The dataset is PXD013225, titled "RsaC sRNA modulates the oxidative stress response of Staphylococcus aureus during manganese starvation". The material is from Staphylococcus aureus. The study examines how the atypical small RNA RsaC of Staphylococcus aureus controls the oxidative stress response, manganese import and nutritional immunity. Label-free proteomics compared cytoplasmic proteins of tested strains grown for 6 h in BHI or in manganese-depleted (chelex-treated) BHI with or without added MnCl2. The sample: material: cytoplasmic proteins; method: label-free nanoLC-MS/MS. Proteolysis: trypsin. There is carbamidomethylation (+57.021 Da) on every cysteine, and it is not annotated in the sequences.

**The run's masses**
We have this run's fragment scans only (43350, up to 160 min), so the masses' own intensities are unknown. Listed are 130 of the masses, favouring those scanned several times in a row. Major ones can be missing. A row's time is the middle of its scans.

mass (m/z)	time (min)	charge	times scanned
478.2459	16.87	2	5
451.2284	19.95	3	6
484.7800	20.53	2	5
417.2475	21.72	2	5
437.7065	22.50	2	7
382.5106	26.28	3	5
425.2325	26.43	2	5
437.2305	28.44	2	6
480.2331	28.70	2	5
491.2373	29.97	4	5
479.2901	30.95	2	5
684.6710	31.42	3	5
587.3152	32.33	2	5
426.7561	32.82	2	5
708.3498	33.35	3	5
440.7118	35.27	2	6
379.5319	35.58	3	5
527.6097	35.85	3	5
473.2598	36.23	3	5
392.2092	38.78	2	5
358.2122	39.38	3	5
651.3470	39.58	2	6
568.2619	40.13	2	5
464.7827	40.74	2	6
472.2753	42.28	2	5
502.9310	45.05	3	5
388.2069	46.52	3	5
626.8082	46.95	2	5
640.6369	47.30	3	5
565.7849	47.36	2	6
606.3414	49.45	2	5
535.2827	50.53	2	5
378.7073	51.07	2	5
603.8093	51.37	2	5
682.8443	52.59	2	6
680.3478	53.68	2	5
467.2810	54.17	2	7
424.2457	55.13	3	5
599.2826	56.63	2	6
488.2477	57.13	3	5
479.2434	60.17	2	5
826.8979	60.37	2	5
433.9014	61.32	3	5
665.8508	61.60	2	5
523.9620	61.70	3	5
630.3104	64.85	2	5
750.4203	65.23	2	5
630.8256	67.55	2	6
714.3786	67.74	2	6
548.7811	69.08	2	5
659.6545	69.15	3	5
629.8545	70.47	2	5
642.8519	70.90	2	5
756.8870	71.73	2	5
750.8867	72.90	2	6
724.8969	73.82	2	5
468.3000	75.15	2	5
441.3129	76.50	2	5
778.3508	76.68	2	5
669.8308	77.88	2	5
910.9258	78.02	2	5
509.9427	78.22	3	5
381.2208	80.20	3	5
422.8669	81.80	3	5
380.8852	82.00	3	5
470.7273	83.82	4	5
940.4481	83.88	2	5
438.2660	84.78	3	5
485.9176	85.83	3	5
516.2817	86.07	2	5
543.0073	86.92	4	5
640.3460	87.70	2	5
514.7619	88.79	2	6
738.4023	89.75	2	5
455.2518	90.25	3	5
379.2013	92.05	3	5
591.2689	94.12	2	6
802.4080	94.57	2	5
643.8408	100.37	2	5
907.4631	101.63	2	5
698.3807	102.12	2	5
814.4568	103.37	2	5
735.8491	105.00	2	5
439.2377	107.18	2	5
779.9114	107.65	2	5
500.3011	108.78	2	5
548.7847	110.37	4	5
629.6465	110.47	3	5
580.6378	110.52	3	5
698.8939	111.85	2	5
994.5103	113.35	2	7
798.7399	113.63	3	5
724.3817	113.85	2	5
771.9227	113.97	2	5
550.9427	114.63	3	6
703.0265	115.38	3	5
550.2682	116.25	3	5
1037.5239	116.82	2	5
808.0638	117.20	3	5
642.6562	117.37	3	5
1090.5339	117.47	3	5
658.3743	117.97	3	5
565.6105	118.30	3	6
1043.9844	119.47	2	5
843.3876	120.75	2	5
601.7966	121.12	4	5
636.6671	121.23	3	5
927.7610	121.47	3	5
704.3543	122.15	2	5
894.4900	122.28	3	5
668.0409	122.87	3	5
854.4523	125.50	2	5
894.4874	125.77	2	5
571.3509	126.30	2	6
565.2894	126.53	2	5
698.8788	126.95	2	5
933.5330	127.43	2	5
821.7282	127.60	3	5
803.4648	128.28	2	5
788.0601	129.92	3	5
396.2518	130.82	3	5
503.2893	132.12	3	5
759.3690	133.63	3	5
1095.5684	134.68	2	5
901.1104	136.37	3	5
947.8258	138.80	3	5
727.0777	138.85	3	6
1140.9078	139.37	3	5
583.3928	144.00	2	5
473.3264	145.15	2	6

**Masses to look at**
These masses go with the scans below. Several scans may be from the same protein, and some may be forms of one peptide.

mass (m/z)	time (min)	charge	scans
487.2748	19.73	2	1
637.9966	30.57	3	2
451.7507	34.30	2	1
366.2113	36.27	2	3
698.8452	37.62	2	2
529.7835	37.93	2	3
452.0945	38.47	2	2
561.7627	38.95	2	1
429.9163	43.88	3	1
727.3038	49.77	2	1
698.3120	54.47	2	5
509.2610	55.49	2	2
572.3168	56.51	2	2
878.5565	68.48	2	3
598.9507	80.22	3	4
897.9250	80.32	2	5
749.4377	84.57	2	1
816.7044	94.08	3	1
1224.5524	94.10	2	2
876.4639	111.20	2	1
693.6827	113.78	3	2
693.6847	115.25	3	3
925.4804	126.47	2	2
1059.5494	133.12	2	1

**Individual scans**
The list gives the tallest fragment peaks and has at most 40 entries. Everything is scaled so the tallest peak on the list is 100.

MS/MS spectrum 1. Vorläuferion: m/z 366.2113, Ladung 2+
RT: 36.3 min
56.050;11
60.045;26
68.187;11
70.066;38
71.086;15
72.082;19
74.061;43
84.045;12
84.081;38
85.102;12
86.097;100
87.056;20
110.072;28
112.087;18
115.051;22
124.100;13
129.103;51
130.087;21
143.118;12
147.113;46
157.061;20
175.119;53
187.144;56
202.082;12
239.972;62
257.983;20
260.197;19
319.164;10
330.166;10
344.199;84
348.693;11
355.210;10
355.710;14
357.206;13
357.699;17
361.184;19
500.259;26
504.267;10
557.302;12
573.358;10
Peptide matches: no reliable match

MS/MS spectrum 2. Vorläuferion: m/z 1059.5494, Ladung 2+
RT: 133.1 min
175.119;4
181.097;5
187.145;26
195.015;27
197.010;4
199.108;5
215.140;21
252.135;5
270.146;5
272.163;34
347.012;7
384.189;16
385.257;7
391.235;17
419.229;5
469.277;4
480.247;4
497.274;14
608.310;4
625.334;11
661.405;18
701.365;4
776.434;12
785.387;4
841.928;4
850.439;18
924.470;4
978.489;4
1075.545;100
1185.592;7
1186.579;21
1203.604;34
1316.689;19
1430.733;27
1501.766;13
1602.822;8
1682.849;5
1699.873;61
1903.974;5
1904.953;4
Peptide matches:
- TIGFPTANIQPSDDYLLPR	99%
Labelled peaks: 175.119 (y1 +R) | 385.257 (y3 +LP) | 661.405 (y5 +YL) | 776.434 (y6 +D) | 978.489 (y8 +SD) | 1075.545 (y9 +P) | 1203.604 (y10 +Q) | 1316.689 (y11 +I) | 1430.733 (y12 +N) | 1501.766 (y13 +A) | 1602.822 (y14 +T) | 1699.873 (y15 +P) | 850.439 (y15 2+) | 1903.974 (y17 +GF) | 215.140 (b2 +TI) | 272.163 (b3 +G) | 419.229 (b4 +F) | 1185.592 (y10-H2O) | 1186.579 (y10-NH3) | 1682.849 (y15-NH3) | 841.928 (y15-NH3 2+) | 785.387 (b8-NH3) | 187.145 (a2) | 391.235 (a4) | 181.097 (int. PT-H2O) | 199.108 (int. PT) | 252.135 (int. PTA-H2O) | 270.146 (int. PTA) | 384.189 (int. PTAN) | 497.274 (int. PTANI) | 625.334 (int. PTANIQ)

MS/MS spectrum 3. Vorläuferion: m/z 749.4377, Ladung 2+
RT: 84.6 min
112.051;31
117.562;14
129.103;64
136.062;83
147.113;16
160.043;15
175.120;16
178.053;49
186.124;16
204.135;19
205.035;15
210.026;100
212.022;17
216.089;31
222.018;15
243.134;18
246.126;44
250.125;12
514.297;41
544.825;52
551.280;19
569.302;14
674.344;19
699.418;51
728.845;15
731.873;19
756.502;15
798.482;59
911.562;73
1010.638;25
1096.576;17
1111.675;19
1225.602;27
Peptide matches:
- EGLSTVIVGKPNVGK	98%
Labelled peaks: 147.113 (y1 +K) | 204.135 (y2 +G) | 514.297 (y5 +PNV) | 699.418 (y7 +GK) | 798.482 (y8 +V) | 911.562 (y9 +I) | 1010.638 (y10 +V) | 1111.675 (y11 +T) | 129.103 (y1-H2O) | 186.124 (y2-H2O) | 569.302 (b6-H2O)

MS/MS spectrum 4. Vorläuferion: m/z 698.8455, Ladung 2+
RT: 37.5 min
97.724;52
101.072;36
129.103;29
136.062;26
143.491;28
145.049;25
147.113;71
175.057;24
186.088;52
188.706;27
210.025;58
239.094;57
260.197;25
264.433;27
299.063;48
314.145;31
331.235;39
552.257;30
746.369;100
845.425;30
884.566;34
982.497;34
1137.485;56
Peptide matches:
- GQQTHVN(+0.98)GDQALK	90%
Labelled peaks: 147.113 (y1 +K) | 260.197 (y2 +L) | 331.235 (y3 +A) | 746.369 (y7) | 845.425 (y8 +V) | 982.497 (y9 +H) | 186.088 (b2 +GQ) | 314.145 (b3 +Q) | 552.257 (b5 +TH) | 1137.485 (b11) | 129.103 (y1-H2O) | 101.072 (Q immonium)

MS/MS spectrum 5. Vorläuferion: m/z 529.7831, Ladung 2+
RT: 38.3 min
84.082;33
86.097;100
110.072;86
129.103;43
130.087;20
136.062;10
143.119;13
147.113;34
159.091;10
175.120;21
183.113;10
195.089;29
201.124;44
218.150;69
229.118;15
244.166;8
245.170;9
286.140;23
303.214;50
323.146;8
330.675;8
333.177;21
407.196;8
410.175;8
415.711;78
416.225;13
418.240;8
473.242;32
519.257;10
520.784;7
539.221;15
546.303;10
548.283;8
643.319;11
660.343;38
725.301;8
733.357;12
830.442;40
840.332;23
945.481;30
Peptide matches:
- IDGLNQDKR	99%
Labelled peaks: 175.120 (y1 +R) | 303.214 (y2 +K) | 418.240 (y3 +D) | 546.303 (y4 +Q) | 660.343 (y5 +N) | 330.675 (y5 2+) | 830.442 (y7 +GL) | 945.481 (y8 +D) | 473.242 (y8 2+) | 229.118 (b2 +ID) | 286.140 (b3 +G) | 643.319 (y5-NH3) | 201.124 (a2) | 520.784 (parent-H2O 2+) | 84.082 (K-NH3 immonium) | 86.097 (L/I immonium)

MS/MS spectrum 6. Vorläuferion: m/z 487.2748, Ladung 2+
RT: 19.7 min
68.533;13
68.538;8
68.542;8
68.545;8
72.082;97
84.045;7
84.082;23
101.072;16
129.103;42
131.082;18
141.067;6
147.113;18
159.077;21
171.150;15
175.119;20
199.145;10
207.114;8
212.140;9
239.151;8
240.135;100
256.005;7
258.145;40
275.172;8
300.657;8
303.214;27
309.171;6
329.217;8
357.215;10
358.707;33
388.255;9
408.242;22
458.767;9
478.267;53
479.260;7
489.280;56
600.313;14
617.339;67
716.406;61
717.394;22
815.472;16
Peptide matches:
- GTVVQGEKR	99%
Labelled peaks: 175.119 (y1 +R) | 303.214 (y2 +K) | 489.280 (y4 +GE) | 617.339 (y5 +Q) | 309.171 (y5 2+) | 716.406 (y6 +V) | 358.707 (y6 2+) | 815.472 (y7 +V) | 408.242 (y7 2+) | 458.767 (y8 2+ +T) | 159.077 (b2 +GT) | 258.145 (b3 +V) | 357.215 (b4 +V) | 600.313 (y5-NH3) | 300.657 (y5-NH3 2+) | 141.067 (b2-H2O) | 240.135 (b3-H2O) | 131.082 (a2) | 329.217 (a4) | 478.267 (parent-H2O 2+) | 171.150 (int. VV-CO) | 199.145 (int. VV) | 72.082 (V immonium) | 84.045 (E-H2O immonium) | 84.082 (K-NH3 immonium) | 101.072 (Q immonium)

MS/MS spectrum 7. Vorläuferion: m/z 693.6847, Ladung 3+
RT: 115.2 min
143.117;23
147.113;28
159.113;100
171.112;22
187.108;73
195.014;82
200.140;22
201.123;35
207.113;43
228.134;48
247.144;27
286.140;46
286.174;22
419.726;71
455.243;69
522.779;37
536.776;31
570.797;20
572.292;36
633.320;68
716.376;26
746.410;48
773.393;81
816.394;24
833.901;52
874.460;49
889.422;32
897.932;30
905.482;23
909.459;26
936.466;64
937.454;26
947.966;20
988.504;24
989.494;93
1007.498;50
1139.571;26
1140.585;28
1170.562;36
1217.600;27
Peptide matches:
- GTTEKIAHAYAYGGPNMAVK	90%
Labelled peaks: 147.113 (y1 +K) | 159.113 (y3 2+ +AV) | 716.376 (y7) | 773.393 (y8 +G) | 936.466 (y9 +Y) | 1007.498 (y10 +A) | 1170.562 (y11 +Y) | 419.726 (b8 2+) | 455.243 (b9 2+ +A) | 536.776 (b10 2+ +Y) | 572.292 (b11 2+ +A) | 816.394 (b16 2+)

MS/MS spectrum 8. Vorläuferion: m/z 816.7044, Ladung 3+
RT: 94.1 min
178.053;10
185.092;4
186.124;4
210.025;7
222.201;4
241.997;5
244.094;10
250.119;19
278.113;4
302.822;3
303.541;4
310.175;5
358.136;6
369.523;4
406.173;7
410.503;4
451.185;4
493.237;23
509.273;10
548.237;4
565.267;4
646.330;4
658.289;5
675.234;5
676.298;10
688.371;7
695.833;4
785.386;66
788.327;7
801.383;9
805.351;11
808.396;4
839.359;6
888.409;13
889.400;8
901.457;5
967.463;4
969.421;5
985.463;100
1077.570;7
Peptide matches:
- NYQDGNITTNENVPSYEAQYK	90%
Labelled peaks: 310.175 (y2 +YK) | 509.273 (y4 +AQ) | 801.383 (y6 +YE) | 888.409 (y7 +S) | 985.463 (y8 +P) | 493.237 (y8 2+) | 278.113 (b2 +NY) | 406.173 (b3 +Q) | 805.351 (b7) | 967.463 (y8-H2O) | 675.234 (b6-NH3) | 788.327 (b7-NH3) | 250.119 (a2) | 185.092 (int. PS) | 244.094 (int. QD) | 358.136 (int. NEN) | 451.185 (int. SYEA) | 548.237 (int. PSYEA) | 676.298 (int. PSYEAQ)

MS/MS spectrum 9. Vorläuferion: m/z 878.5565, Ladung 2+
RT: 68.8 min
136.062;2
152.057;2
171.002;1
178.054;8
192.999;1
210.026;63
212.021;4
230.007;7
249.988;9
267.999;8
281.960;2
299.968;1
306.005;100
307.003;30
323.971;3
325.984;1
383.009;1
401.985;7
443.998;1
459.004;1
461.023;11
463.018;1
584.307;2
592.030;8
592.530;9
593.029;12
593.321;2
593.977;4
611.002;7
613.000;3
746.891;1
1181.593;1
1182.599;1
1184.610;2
Peptide matches: not identified

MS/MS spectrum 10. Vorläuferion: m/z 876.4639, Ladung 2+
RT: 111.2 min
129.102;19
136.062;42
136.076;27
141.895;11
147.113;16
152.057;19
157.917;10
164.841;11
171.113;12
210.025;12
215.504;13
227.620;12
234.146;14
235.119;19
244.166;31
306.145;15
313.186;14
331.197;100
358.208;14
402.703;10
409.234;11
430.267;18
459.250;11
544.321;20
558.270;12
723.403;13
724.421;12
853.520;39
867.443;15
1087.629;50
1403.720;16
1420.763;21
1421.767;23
Peptide matches:
- AVMTFDPHPSVVLNPK	90%
Labelled peaks: 147.113 (y1 +K) | 244.166 (y2 +P) | 358.208 (y3 +N) | 853.520 (y8) | 1087.629 (y10 +PH) | 544.321 (y10 2+) | 171.113 (b2 +AV) | 129.102 (y1-H2O)

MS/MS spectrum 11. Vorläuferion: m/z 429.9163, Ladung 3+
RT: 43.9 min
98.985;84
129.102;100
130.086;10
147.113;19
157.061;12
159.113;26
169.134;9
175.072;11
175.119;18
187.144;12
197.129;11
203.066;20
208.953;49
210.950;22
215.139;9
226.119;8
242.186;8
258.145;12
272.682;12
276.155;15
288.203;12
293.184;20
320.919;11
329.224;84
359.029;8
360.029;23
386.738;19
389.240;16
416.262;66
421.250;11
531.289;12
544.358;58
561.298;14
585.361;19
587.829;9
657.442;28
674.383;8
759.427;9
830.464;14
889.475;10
Peptide matches: no confident match

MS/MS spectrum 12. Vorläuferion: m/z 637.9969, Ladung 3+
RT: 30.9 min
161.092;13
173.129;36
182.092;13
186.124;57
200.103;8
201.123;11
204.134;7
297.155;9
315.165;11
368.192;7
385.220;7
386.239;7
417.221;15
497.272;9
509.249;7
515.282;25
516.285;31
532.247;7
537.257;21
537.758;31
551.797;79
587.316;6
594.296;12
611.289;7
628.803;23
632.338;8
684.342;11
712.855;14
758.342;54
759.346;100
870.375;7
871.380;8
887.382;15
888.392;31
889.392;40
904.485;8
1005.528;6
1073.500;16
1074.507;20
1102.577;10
Peptide matches: unassigned
A peptide near this m/z would explain some peaks: SLGKEPEDQNR (2+, m/z 636.81): 201.123 (b2) | 386.239 (b4) | 417.221 (y3) | 515.282 (b5) | 532.247 (y4) | 758.342 (y6) | 887.382 (y7)

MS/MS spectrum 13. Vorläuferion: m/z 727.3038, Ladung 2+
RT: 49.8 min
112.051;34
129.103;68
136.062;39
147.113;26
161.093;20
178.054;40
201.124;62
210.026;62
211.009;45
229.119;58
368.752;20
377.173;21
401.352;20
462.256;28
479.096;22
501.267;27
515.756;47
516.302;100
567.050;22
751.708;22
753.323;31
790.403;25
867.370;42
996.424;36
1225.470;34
Peptide matches:
- VENDENCMESVK	99%
Labelled peaks: 147.113 (y1 +K) | 462.256 (y4 +ESV) | 753.323 (y6 +CM) | 377.173 (y6 2+) | 867.370 (y7 +N) | 996.424 (y8 +E) | 1225.470 (y10 +ND) | 229.119 (b2 +VE) | 129.103 (y1-H2O) | 201.124 (a2)

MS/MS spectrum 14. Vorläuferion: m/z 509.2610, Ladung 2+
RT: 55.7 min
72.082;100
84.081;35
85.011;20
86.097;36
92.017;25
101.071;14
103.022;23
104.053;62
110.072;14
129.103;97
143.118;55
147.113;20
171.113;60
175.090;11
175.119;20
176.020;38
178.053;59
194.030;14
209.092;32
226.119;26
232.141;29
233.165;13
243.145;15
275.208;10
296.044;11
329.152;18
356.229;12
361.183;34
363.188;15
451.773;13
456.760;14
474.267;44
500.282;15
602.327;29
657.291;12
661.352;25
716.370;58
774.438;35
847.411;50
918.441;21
Peptide matches:
- VAMNQIEGR	99%
Labelled peaks: 175.119 (y1 +R) | 232.141 (y2 +G) | 361.183 (y3 +E) | 474.267 (y4 +I) | 602.327 (y5 +Q) | 716.370 (y6 +N) | 847.411 (y7 +M) | 918.441 (y8 +A) | 171.113 (b2 +VA) | 143.118 (a2) | 72.082 (V immonium) | 86.097 (L/I immonium) | 101.071 (Q immonium) | 104.053 (M immonium)
Further peaks fit a co-eluting peptide: NKLNALTDK (2+, m/z 508.79): 147.113 (y1) | 243.145 (b2) | 356.229 (b3) | 363.188 (y3) | 661.352 (y6) | 774.438 (y7)

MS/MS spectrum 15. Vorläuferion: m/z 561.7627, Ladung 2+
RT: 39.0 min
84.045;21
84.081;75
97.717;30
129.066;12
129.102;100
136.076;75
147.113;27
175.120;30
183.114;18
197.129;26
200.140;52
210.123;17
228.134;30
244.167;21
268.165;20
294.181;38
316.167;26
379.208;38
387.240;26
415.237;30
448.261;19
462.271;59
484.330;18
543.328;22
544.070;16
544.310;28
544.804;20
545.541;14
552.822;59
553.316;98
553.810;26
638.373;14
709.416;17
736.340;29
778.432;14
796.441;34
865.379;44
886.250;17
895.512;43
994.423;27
Peptide matches:
- KEEGAGGDFGR	90%
Labelled peaks: 175.120 (y1 +R) | 379.208 (y3 +FG) | 736.340 (y8) | 865.379 (y9 +E) | 994.423 (y10 +E) | 84.045 (E-H2O immonium) | 84.081 (K-NH3 immonium)
Further peaks fit a co-eluting peptide: QVVSAHRTPK (2+, m/z 561.82): 147.113 (y1) | 228.134 (b2) | 244.167 (y2) | 638.373 (y5) | 709.416 (y6) | 778.432 (b7) | 796.441 (y7) | 895.512 (y8)

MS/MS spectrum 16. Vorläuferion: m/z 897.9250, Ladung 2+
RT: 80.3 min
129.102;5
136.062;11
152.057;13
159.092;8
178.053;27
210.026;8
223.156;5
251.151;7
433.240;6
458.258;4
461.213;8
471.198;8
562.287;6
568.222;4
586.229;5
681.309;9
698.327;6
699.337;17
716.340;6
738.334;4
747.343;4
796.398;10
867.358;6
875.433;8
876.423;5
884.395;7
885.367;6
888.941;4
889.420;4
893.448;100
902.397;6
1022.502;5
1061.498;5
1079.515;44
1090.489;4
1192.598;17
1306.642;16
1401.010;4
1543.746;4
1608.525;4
Peptide matches:
- GTGSWNLGEPPHEGTQK	99%
Labelled peaks: 433.240 (y4) | 562.287 (y5 +E) | 699.337 (y6 +H) | 796.398 (y7 +P) | 893.448 (y8 +P) | 1022.502 (y9 +E) | 1079.515 (y10 +G) | 1192.598 (y11 +L) | 1306.642 (y12 +N) | 716.340 (b7) | 902.397 (b9 +GE) | 129.102 (y1-H2O) | 875.433 (y8-H2O) | 876.423 (y8-NH3) | 1061.498 (y10-H2O) | 471.198 (b5-H2O) | 586.229 (b6-NH3) | 698.327 (b7-H2O) | 884.395 (b9-H2O) | 885.367 (b9-NH3) | 889.420 (parent-NH3 2+) | 461.213 (int. EPPH) | 159.092 (W immonium)

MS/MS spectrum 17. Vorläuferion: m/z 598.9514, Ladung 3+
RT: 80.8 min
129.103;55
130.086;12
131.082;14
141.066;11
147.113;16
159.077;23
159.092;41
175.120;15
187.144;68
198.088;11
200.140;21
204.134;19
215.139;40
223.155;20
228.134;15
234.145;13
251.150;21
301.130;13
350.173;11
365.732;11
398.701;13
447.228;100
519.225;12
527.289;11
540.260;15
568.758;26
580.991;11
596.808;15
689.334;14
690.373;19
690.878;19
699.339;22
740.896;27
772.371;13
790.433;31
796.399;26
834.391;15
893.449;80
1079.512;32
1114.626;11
Same neutral mass as scan 16, in a different charge state and at about the same time. Shared peaks include that scan's y6, y7, y8 and y10.
Peptide matches:
- GTGSWNLGEPPHEGTQK	90%
Labelled peaks: 147.113 (y1 +K) | 699.339 (y6) | 350.173 (y6 2+) | 796.399 (y7 +P) | 398.701 (y7 2+) | 893.449 (y8 +P) | 447.228 (y8 2+) | 1079.512 (y10 +GE) | 540.260 (y10 2+) | 596.808 (y11 2+ +L) | 159.077 (b2 +GT) | 129.103 (y1-H2O) | 130.086 (y1-NH3) | 141.066 (b2-H2O) | 198.088 (b3-H2O) | 131.082 (a2) | 200.140 (int. NL-CO) | 228.134 (int. NL) | 301.130 (int. WN) | 159.092 (W immonium)

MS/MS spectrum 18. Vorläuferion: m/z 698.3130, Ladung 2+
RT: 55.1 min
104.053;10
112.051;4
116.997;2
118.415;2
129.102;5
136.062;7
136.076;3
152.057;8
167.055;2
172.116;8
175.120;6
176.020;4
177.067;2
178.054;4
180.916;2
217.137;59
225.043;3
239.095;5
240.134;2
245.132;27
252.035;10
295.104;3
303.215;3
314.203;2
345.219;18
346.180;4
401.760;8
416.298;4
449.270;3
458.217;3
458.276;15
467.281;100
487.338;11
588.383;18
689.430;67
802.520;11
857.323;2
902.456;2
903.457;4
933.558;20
Peptide matches: unidentified

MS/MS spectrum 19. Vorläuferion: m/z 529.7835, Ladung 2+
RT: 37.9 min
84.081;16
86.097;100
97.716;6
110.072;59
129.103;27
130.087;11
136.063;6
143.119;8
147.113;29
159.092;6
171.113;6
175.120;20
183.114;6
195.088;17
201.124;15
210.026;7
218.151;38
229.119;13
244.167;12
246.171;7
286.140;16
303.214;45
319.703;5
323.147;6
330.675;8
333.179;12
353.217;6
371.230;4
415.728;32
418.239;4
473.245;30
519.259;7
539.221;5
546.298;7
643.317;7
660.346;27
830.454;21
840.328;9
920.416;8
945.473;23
Same precursor as scan 5 and at about the same time. The peaks in common include that scan's y2, y3, y4, y5, y5 2+, y7, y8 and y8 2+.
Peptide matches:
- IDGLNQDKR	99%
Labelled peaks: 175.120 (y1 +R) | 303.214 (y2 +K) | 418.239 (y3 +D) | 546.298 (y4 +Q) | 660.346 (y5 +N) | 330.675 (y5 2+) | 830.454 (y7 +GL) | 415.728 (y7 2+) | 945.473 (y8 +D) | 473.245 (y8 2+) | 229.119 (b2 +ID) | 286.140 (b3 +G) | 643.317 (y5-NH3) | 201.124 (a2) | 143.119 (int. GL-CO) | 171.113 (int. GL) | 84.081 (K-NH3 immonium) | 86.097 (L/I immonium)

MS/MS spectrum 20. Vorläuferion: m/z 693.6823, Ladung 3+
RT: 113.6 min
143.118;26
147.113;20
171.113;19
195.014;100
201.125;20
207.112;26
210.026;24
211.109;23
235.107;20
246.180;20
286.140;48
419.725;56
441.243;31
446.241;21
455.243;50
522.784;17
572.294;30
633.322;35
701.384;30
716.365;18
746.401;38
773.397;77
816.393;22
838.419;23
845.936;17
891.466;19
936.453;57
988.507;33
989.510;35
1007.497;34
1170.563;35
The same precursor as scan 7, but 2 min earlier. Shared peaks include that scan's b9 2+, b11 2+, b16 2+, y1, y8, y9, y10 and y11.
Peptide matches:
- GTTEKIAHAYAYGGPNMAVK	99%
Labelled peaks: 147.113 (y1 +K) | 246.180 (y2 +V) | 773.397 (y8) | 936.453 (y9 +Y) | 1007.497 (y10 +A) | 1170.563 (y11 +Y) | 845.936 (y16 2+) | 701.384 (b7) | 419.725 (b8 2+ +H) | 455.243 (b9 2+ +A) | 572.294 (b11 2+ +YA) | 816.393 (b16 2+) | 891.466 (b9-H2O) | 446.241 (b9-H2O 2+) | 143.118 (int. AV-CO) | 171.113 (int. AV) | 207.112 (int. AY-CO) | 235.107 (int. AY)

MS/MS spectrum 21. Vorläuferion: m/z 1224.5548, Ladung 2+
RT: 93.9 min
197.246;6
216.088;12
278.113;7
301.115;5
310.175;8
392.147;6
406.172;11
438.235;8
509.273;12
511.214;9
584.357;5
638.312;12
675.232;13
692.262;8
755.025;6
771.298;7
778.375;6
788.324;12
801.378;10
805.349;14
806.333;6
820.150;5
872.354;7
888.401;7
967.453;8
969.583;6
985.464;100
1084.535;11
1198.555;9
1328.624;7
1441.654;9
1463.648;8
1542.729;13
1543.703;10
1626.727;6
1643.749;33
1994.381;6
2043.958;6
Same neutral mass as scan 8, at another charge and at about the same time. Shared peaks include scan 8's b2, b3, b7, y2, y4, y6, y7 and y8.
Peptide matches:
- NYQDGNITTNENVPSYEAQYK	99%
Labelled peaks: 310.175 (y2 +YK) | 438.235 (y3 +Q) | 509.273 (y4 +A) | 638.312 (y5 +E) | 801.378 (y6 +Y) | 888.401 (y7 +S) | 985.464 (y8 +P) | 1084.535 (y9 +V) | 1198.555 (y10 +N) | 1441.654 (y12 +NE) | 1542.729 (y13 +T) | 1643.749 (y14 +T) | 278.113 (b2 +NY) | 406.172 (b3 +Q) | 692.262 (b6 +DGN) | 805.349 (b7 +I) | 1463.648 (b13) | 967.453 (y8-H2O) | 1626.727 (y14-NH3) | 675.232 (b6-NH3) | 788.324 (b7-NH3) | 301.115 (int. QDG)

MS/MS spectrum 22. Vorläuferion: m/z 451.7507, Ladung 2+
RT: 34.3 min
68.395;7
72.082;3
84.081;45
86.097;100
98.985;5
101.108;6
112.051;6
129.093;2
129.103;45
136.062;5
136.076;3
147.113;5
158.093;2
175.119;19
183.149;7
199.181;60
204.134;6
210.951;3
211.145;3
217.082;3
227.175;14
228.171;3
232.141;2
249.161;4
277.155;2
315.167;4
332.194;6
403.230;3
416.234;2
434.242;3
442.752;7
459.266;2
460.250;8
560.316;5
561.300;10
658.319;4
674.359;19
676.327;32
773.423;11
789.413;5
Peptide matches:
- LLDTGAQGK	99%
Labelled peaks: 147.113 (y1 +K) | 204.134 (y2 +G) | 332.194 (y3 +Q) | 403.230 (y4 +A) | 460.250 (y5 +G) | 561.300 (y6 +T) | 676.327 (y7 +D) | 789.413 (y8 +L) | 227.175 (b2 +LL) | 129.103 (y1-H2O) | 315.167 (y3-NH3) | 658.319 (y7-H2O) | 199.181 (a2) | 217.082 (int. DT) | 84.081 (K-NH3 immonium) | 86.097 (L/I immonium) | 101.108 (K immonium)
Further peaks fit a co-eluting peptide: KVNTNLGR (2+, m/z 451.26): 175.119 (y1) | 228.171 (b2) | 232.141 (y2) | 459.266 (y4) | 560.316 (y5) | 674.359 (y6) | 773.423 (y7)

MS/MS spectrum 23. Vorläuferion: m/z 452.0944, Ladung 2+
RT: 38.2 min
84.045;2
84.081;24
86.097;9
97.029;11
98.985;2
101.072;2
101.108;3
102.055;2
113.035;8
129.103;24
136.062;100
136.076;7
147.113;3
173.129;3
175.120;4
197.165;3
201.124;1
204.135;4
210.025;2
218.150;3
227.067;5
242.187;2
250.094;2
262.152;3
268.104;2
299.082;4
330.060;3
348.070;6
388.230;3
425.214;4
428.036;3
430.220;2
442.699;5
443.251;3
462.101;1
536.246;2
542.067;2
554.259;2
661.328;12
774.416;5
Peptide matches: unidentified

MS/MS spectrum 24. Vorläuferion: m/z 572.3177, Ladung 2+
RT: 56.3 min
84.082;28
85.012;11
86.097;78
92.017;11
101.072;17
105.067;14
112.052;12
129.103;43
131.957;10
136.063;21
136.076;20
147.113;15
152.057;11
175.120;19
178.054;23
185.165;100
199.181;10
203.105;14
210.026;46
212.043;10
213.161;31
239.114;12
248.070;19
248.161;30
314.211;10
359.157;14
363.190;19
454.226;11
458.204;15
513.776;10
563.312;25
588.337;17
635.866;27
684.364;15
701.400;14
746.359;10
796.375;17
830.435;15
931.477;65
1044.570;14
Peptide matches:
- VLTEQPIDTK	99%
Labelled peaks: 147.113 (y1 +K) | 248.161 (y2 +T) | 363.190 (y3 +D) | 701.400 (y6 +QPI) | 830.435 (y7 +E) | 931.477 (y8 +T) | 1044.570 (y9 +L) | 213.161 (b2 +VL) | 314.211 (b3 +T) | 129.103 (y1-H2O) | 684.364 (y6-NH3) | 513.776 (y9-H2O 2+) | 185.165 (a2) | 563.312 (parent-H2O 2+) | 359.157 (int. TEQ) | 84.082 (K-NH3 immonium) | 86.097 (L/I immonium) | 101.072 (Q immonium)

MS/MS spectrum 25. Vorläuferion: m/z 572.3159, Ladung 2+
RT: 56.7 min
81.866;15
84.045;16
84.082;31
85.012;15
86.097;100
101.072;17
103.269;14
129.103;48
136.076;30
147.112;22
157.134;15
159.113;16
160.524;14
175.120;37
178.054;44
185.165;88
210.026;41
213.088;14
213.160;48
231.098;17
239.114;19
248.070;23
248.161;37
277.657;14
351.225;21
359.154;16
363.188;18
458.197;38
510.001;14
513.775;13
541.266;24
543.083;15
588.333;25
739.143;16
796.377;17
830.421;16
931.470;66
Same precursor as scan 24 and at about the same time. Shared peaks include scan 24's b2, y1, y2, y3, y7 and y8.
Peptide matches:
- VLTEQPIDTK	99%
Labelled peaks: 147.112 (y1 +K) | 248.161 (y2 +T) | 363.188 (y3 +D) | 830.421 (y7) | 931.470 (y8 +T) | 213.160 (b2 +VL) | 129.103 (y1-H2O) | 513.775 (y9-H2O 2+) | 185.165 (a2) | 359.154 (int. TEQ) | 84.045 (E-H2O immonium) | 84.082 (K-NH3 immonium) | 86.097 (L/I immonium) | 101.072 (Q immonium)

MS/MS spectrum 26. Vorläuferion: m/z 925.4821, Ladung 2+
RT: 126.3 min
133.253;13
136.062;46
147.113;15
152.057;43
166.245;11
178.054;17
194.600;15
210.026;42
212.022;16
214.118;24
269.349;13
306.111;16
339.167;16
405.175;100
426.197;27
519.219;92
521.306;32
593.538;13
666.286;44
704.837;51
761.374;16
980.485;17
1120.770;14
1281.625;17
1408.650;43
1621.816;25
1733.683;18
Peptide matches: no confident match

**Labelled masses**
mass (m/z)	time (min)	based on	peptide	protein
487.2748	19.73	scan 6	GTVVQGEKR	ribC
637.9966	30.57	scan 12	unknown	-
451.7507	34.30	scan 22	LLDTGAQGK	mnmE
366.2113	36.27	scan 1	unknown	-
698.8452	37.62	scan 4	GQQTHVN(+0.98)GDQALK	Transcriptional regulator LytR (A0A6K1I1E2)
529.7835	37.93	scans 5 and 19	IDGLNQDKR	yvgN
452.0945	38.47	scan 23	unknown	-
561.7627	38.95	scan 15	KEEGAGGDFGR	Transcriptional regulator LytR (A0A6K1I1E2)
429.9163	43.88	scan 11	unknown	-
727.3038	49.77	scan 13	VENDENCMESVK	yvgN
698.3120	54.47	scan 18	unknown	-
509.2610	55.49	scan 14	VAMNQIEGR	mnmE
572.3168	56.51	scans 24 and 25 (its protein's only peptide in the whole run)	VLTEQPIDTK	Molybdopterin biosynthesis protein MoeB (A0A641A8E5) (rests on one peptide)
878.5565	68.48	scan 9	unknown	-
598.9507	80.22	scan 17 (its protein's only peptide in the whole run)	GTGSWNLGEPPHEGTQK	ptpA (rests on one peptide)
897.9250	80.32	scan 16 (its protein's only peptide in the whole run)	GTGSWNLGEPPHEGTQK	ptpA (rests on one peptide)
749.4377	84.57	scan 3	EGLSTVIVGKPNVGK	mnmE
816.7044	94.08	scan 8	NYQDGNITTNENVPSYEAQYK	Lipoprotein (A0A380EDR7)
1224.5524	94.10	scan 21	NYQDGNITTNENVPSYEAQYK	Lipoprotein (A0A380EDR7)
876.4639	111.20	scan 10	AVMTFDPHPSVVLNPK	ribC
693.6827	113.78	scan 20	GTTEKIAHAYAYGGPNMAVK	Transcriptional regulator LytR (A0A6K1I1E2)
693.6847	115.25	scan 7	GTTEKIAHAYAYGGPNMAVK	Transcriptional regulator LytR (A0A6K1I1E2)
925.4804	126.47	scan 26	unknown	-
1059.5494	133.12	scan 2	TIGFPTANIQPSDDYLLPR	ribC

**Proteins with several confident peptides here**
- Scans 2, 6 and 10: 3 peptides of Riboflavin biosynthesis protein (ribC, A0A2S6D8C3). These scans cover residues 53-68, 192-200 and 203-221 of its 323 residues.
- Scans 3, 14 and 22: 3 peptides of tRNA modification GTPase MnmE (mnmE, Q931E1). These scans cover residues 147-155, 208-216 and 220-234 of its 459 residues.
- Scans 4, 7, 15 and 20: 3 peptides of Transcriptional regulator LytR (lytR_2, A0A6K1I1E2). These scans cover residues 123-142, 191-203 and 209-219 of its 315 residues.
- Scans 5, 13 and 19: 2 peptides of Aldo/keto reductase (yvgN, A0A2I7Y4F2). These scans cover residues 22-33 and 259-267 of its 283 residues.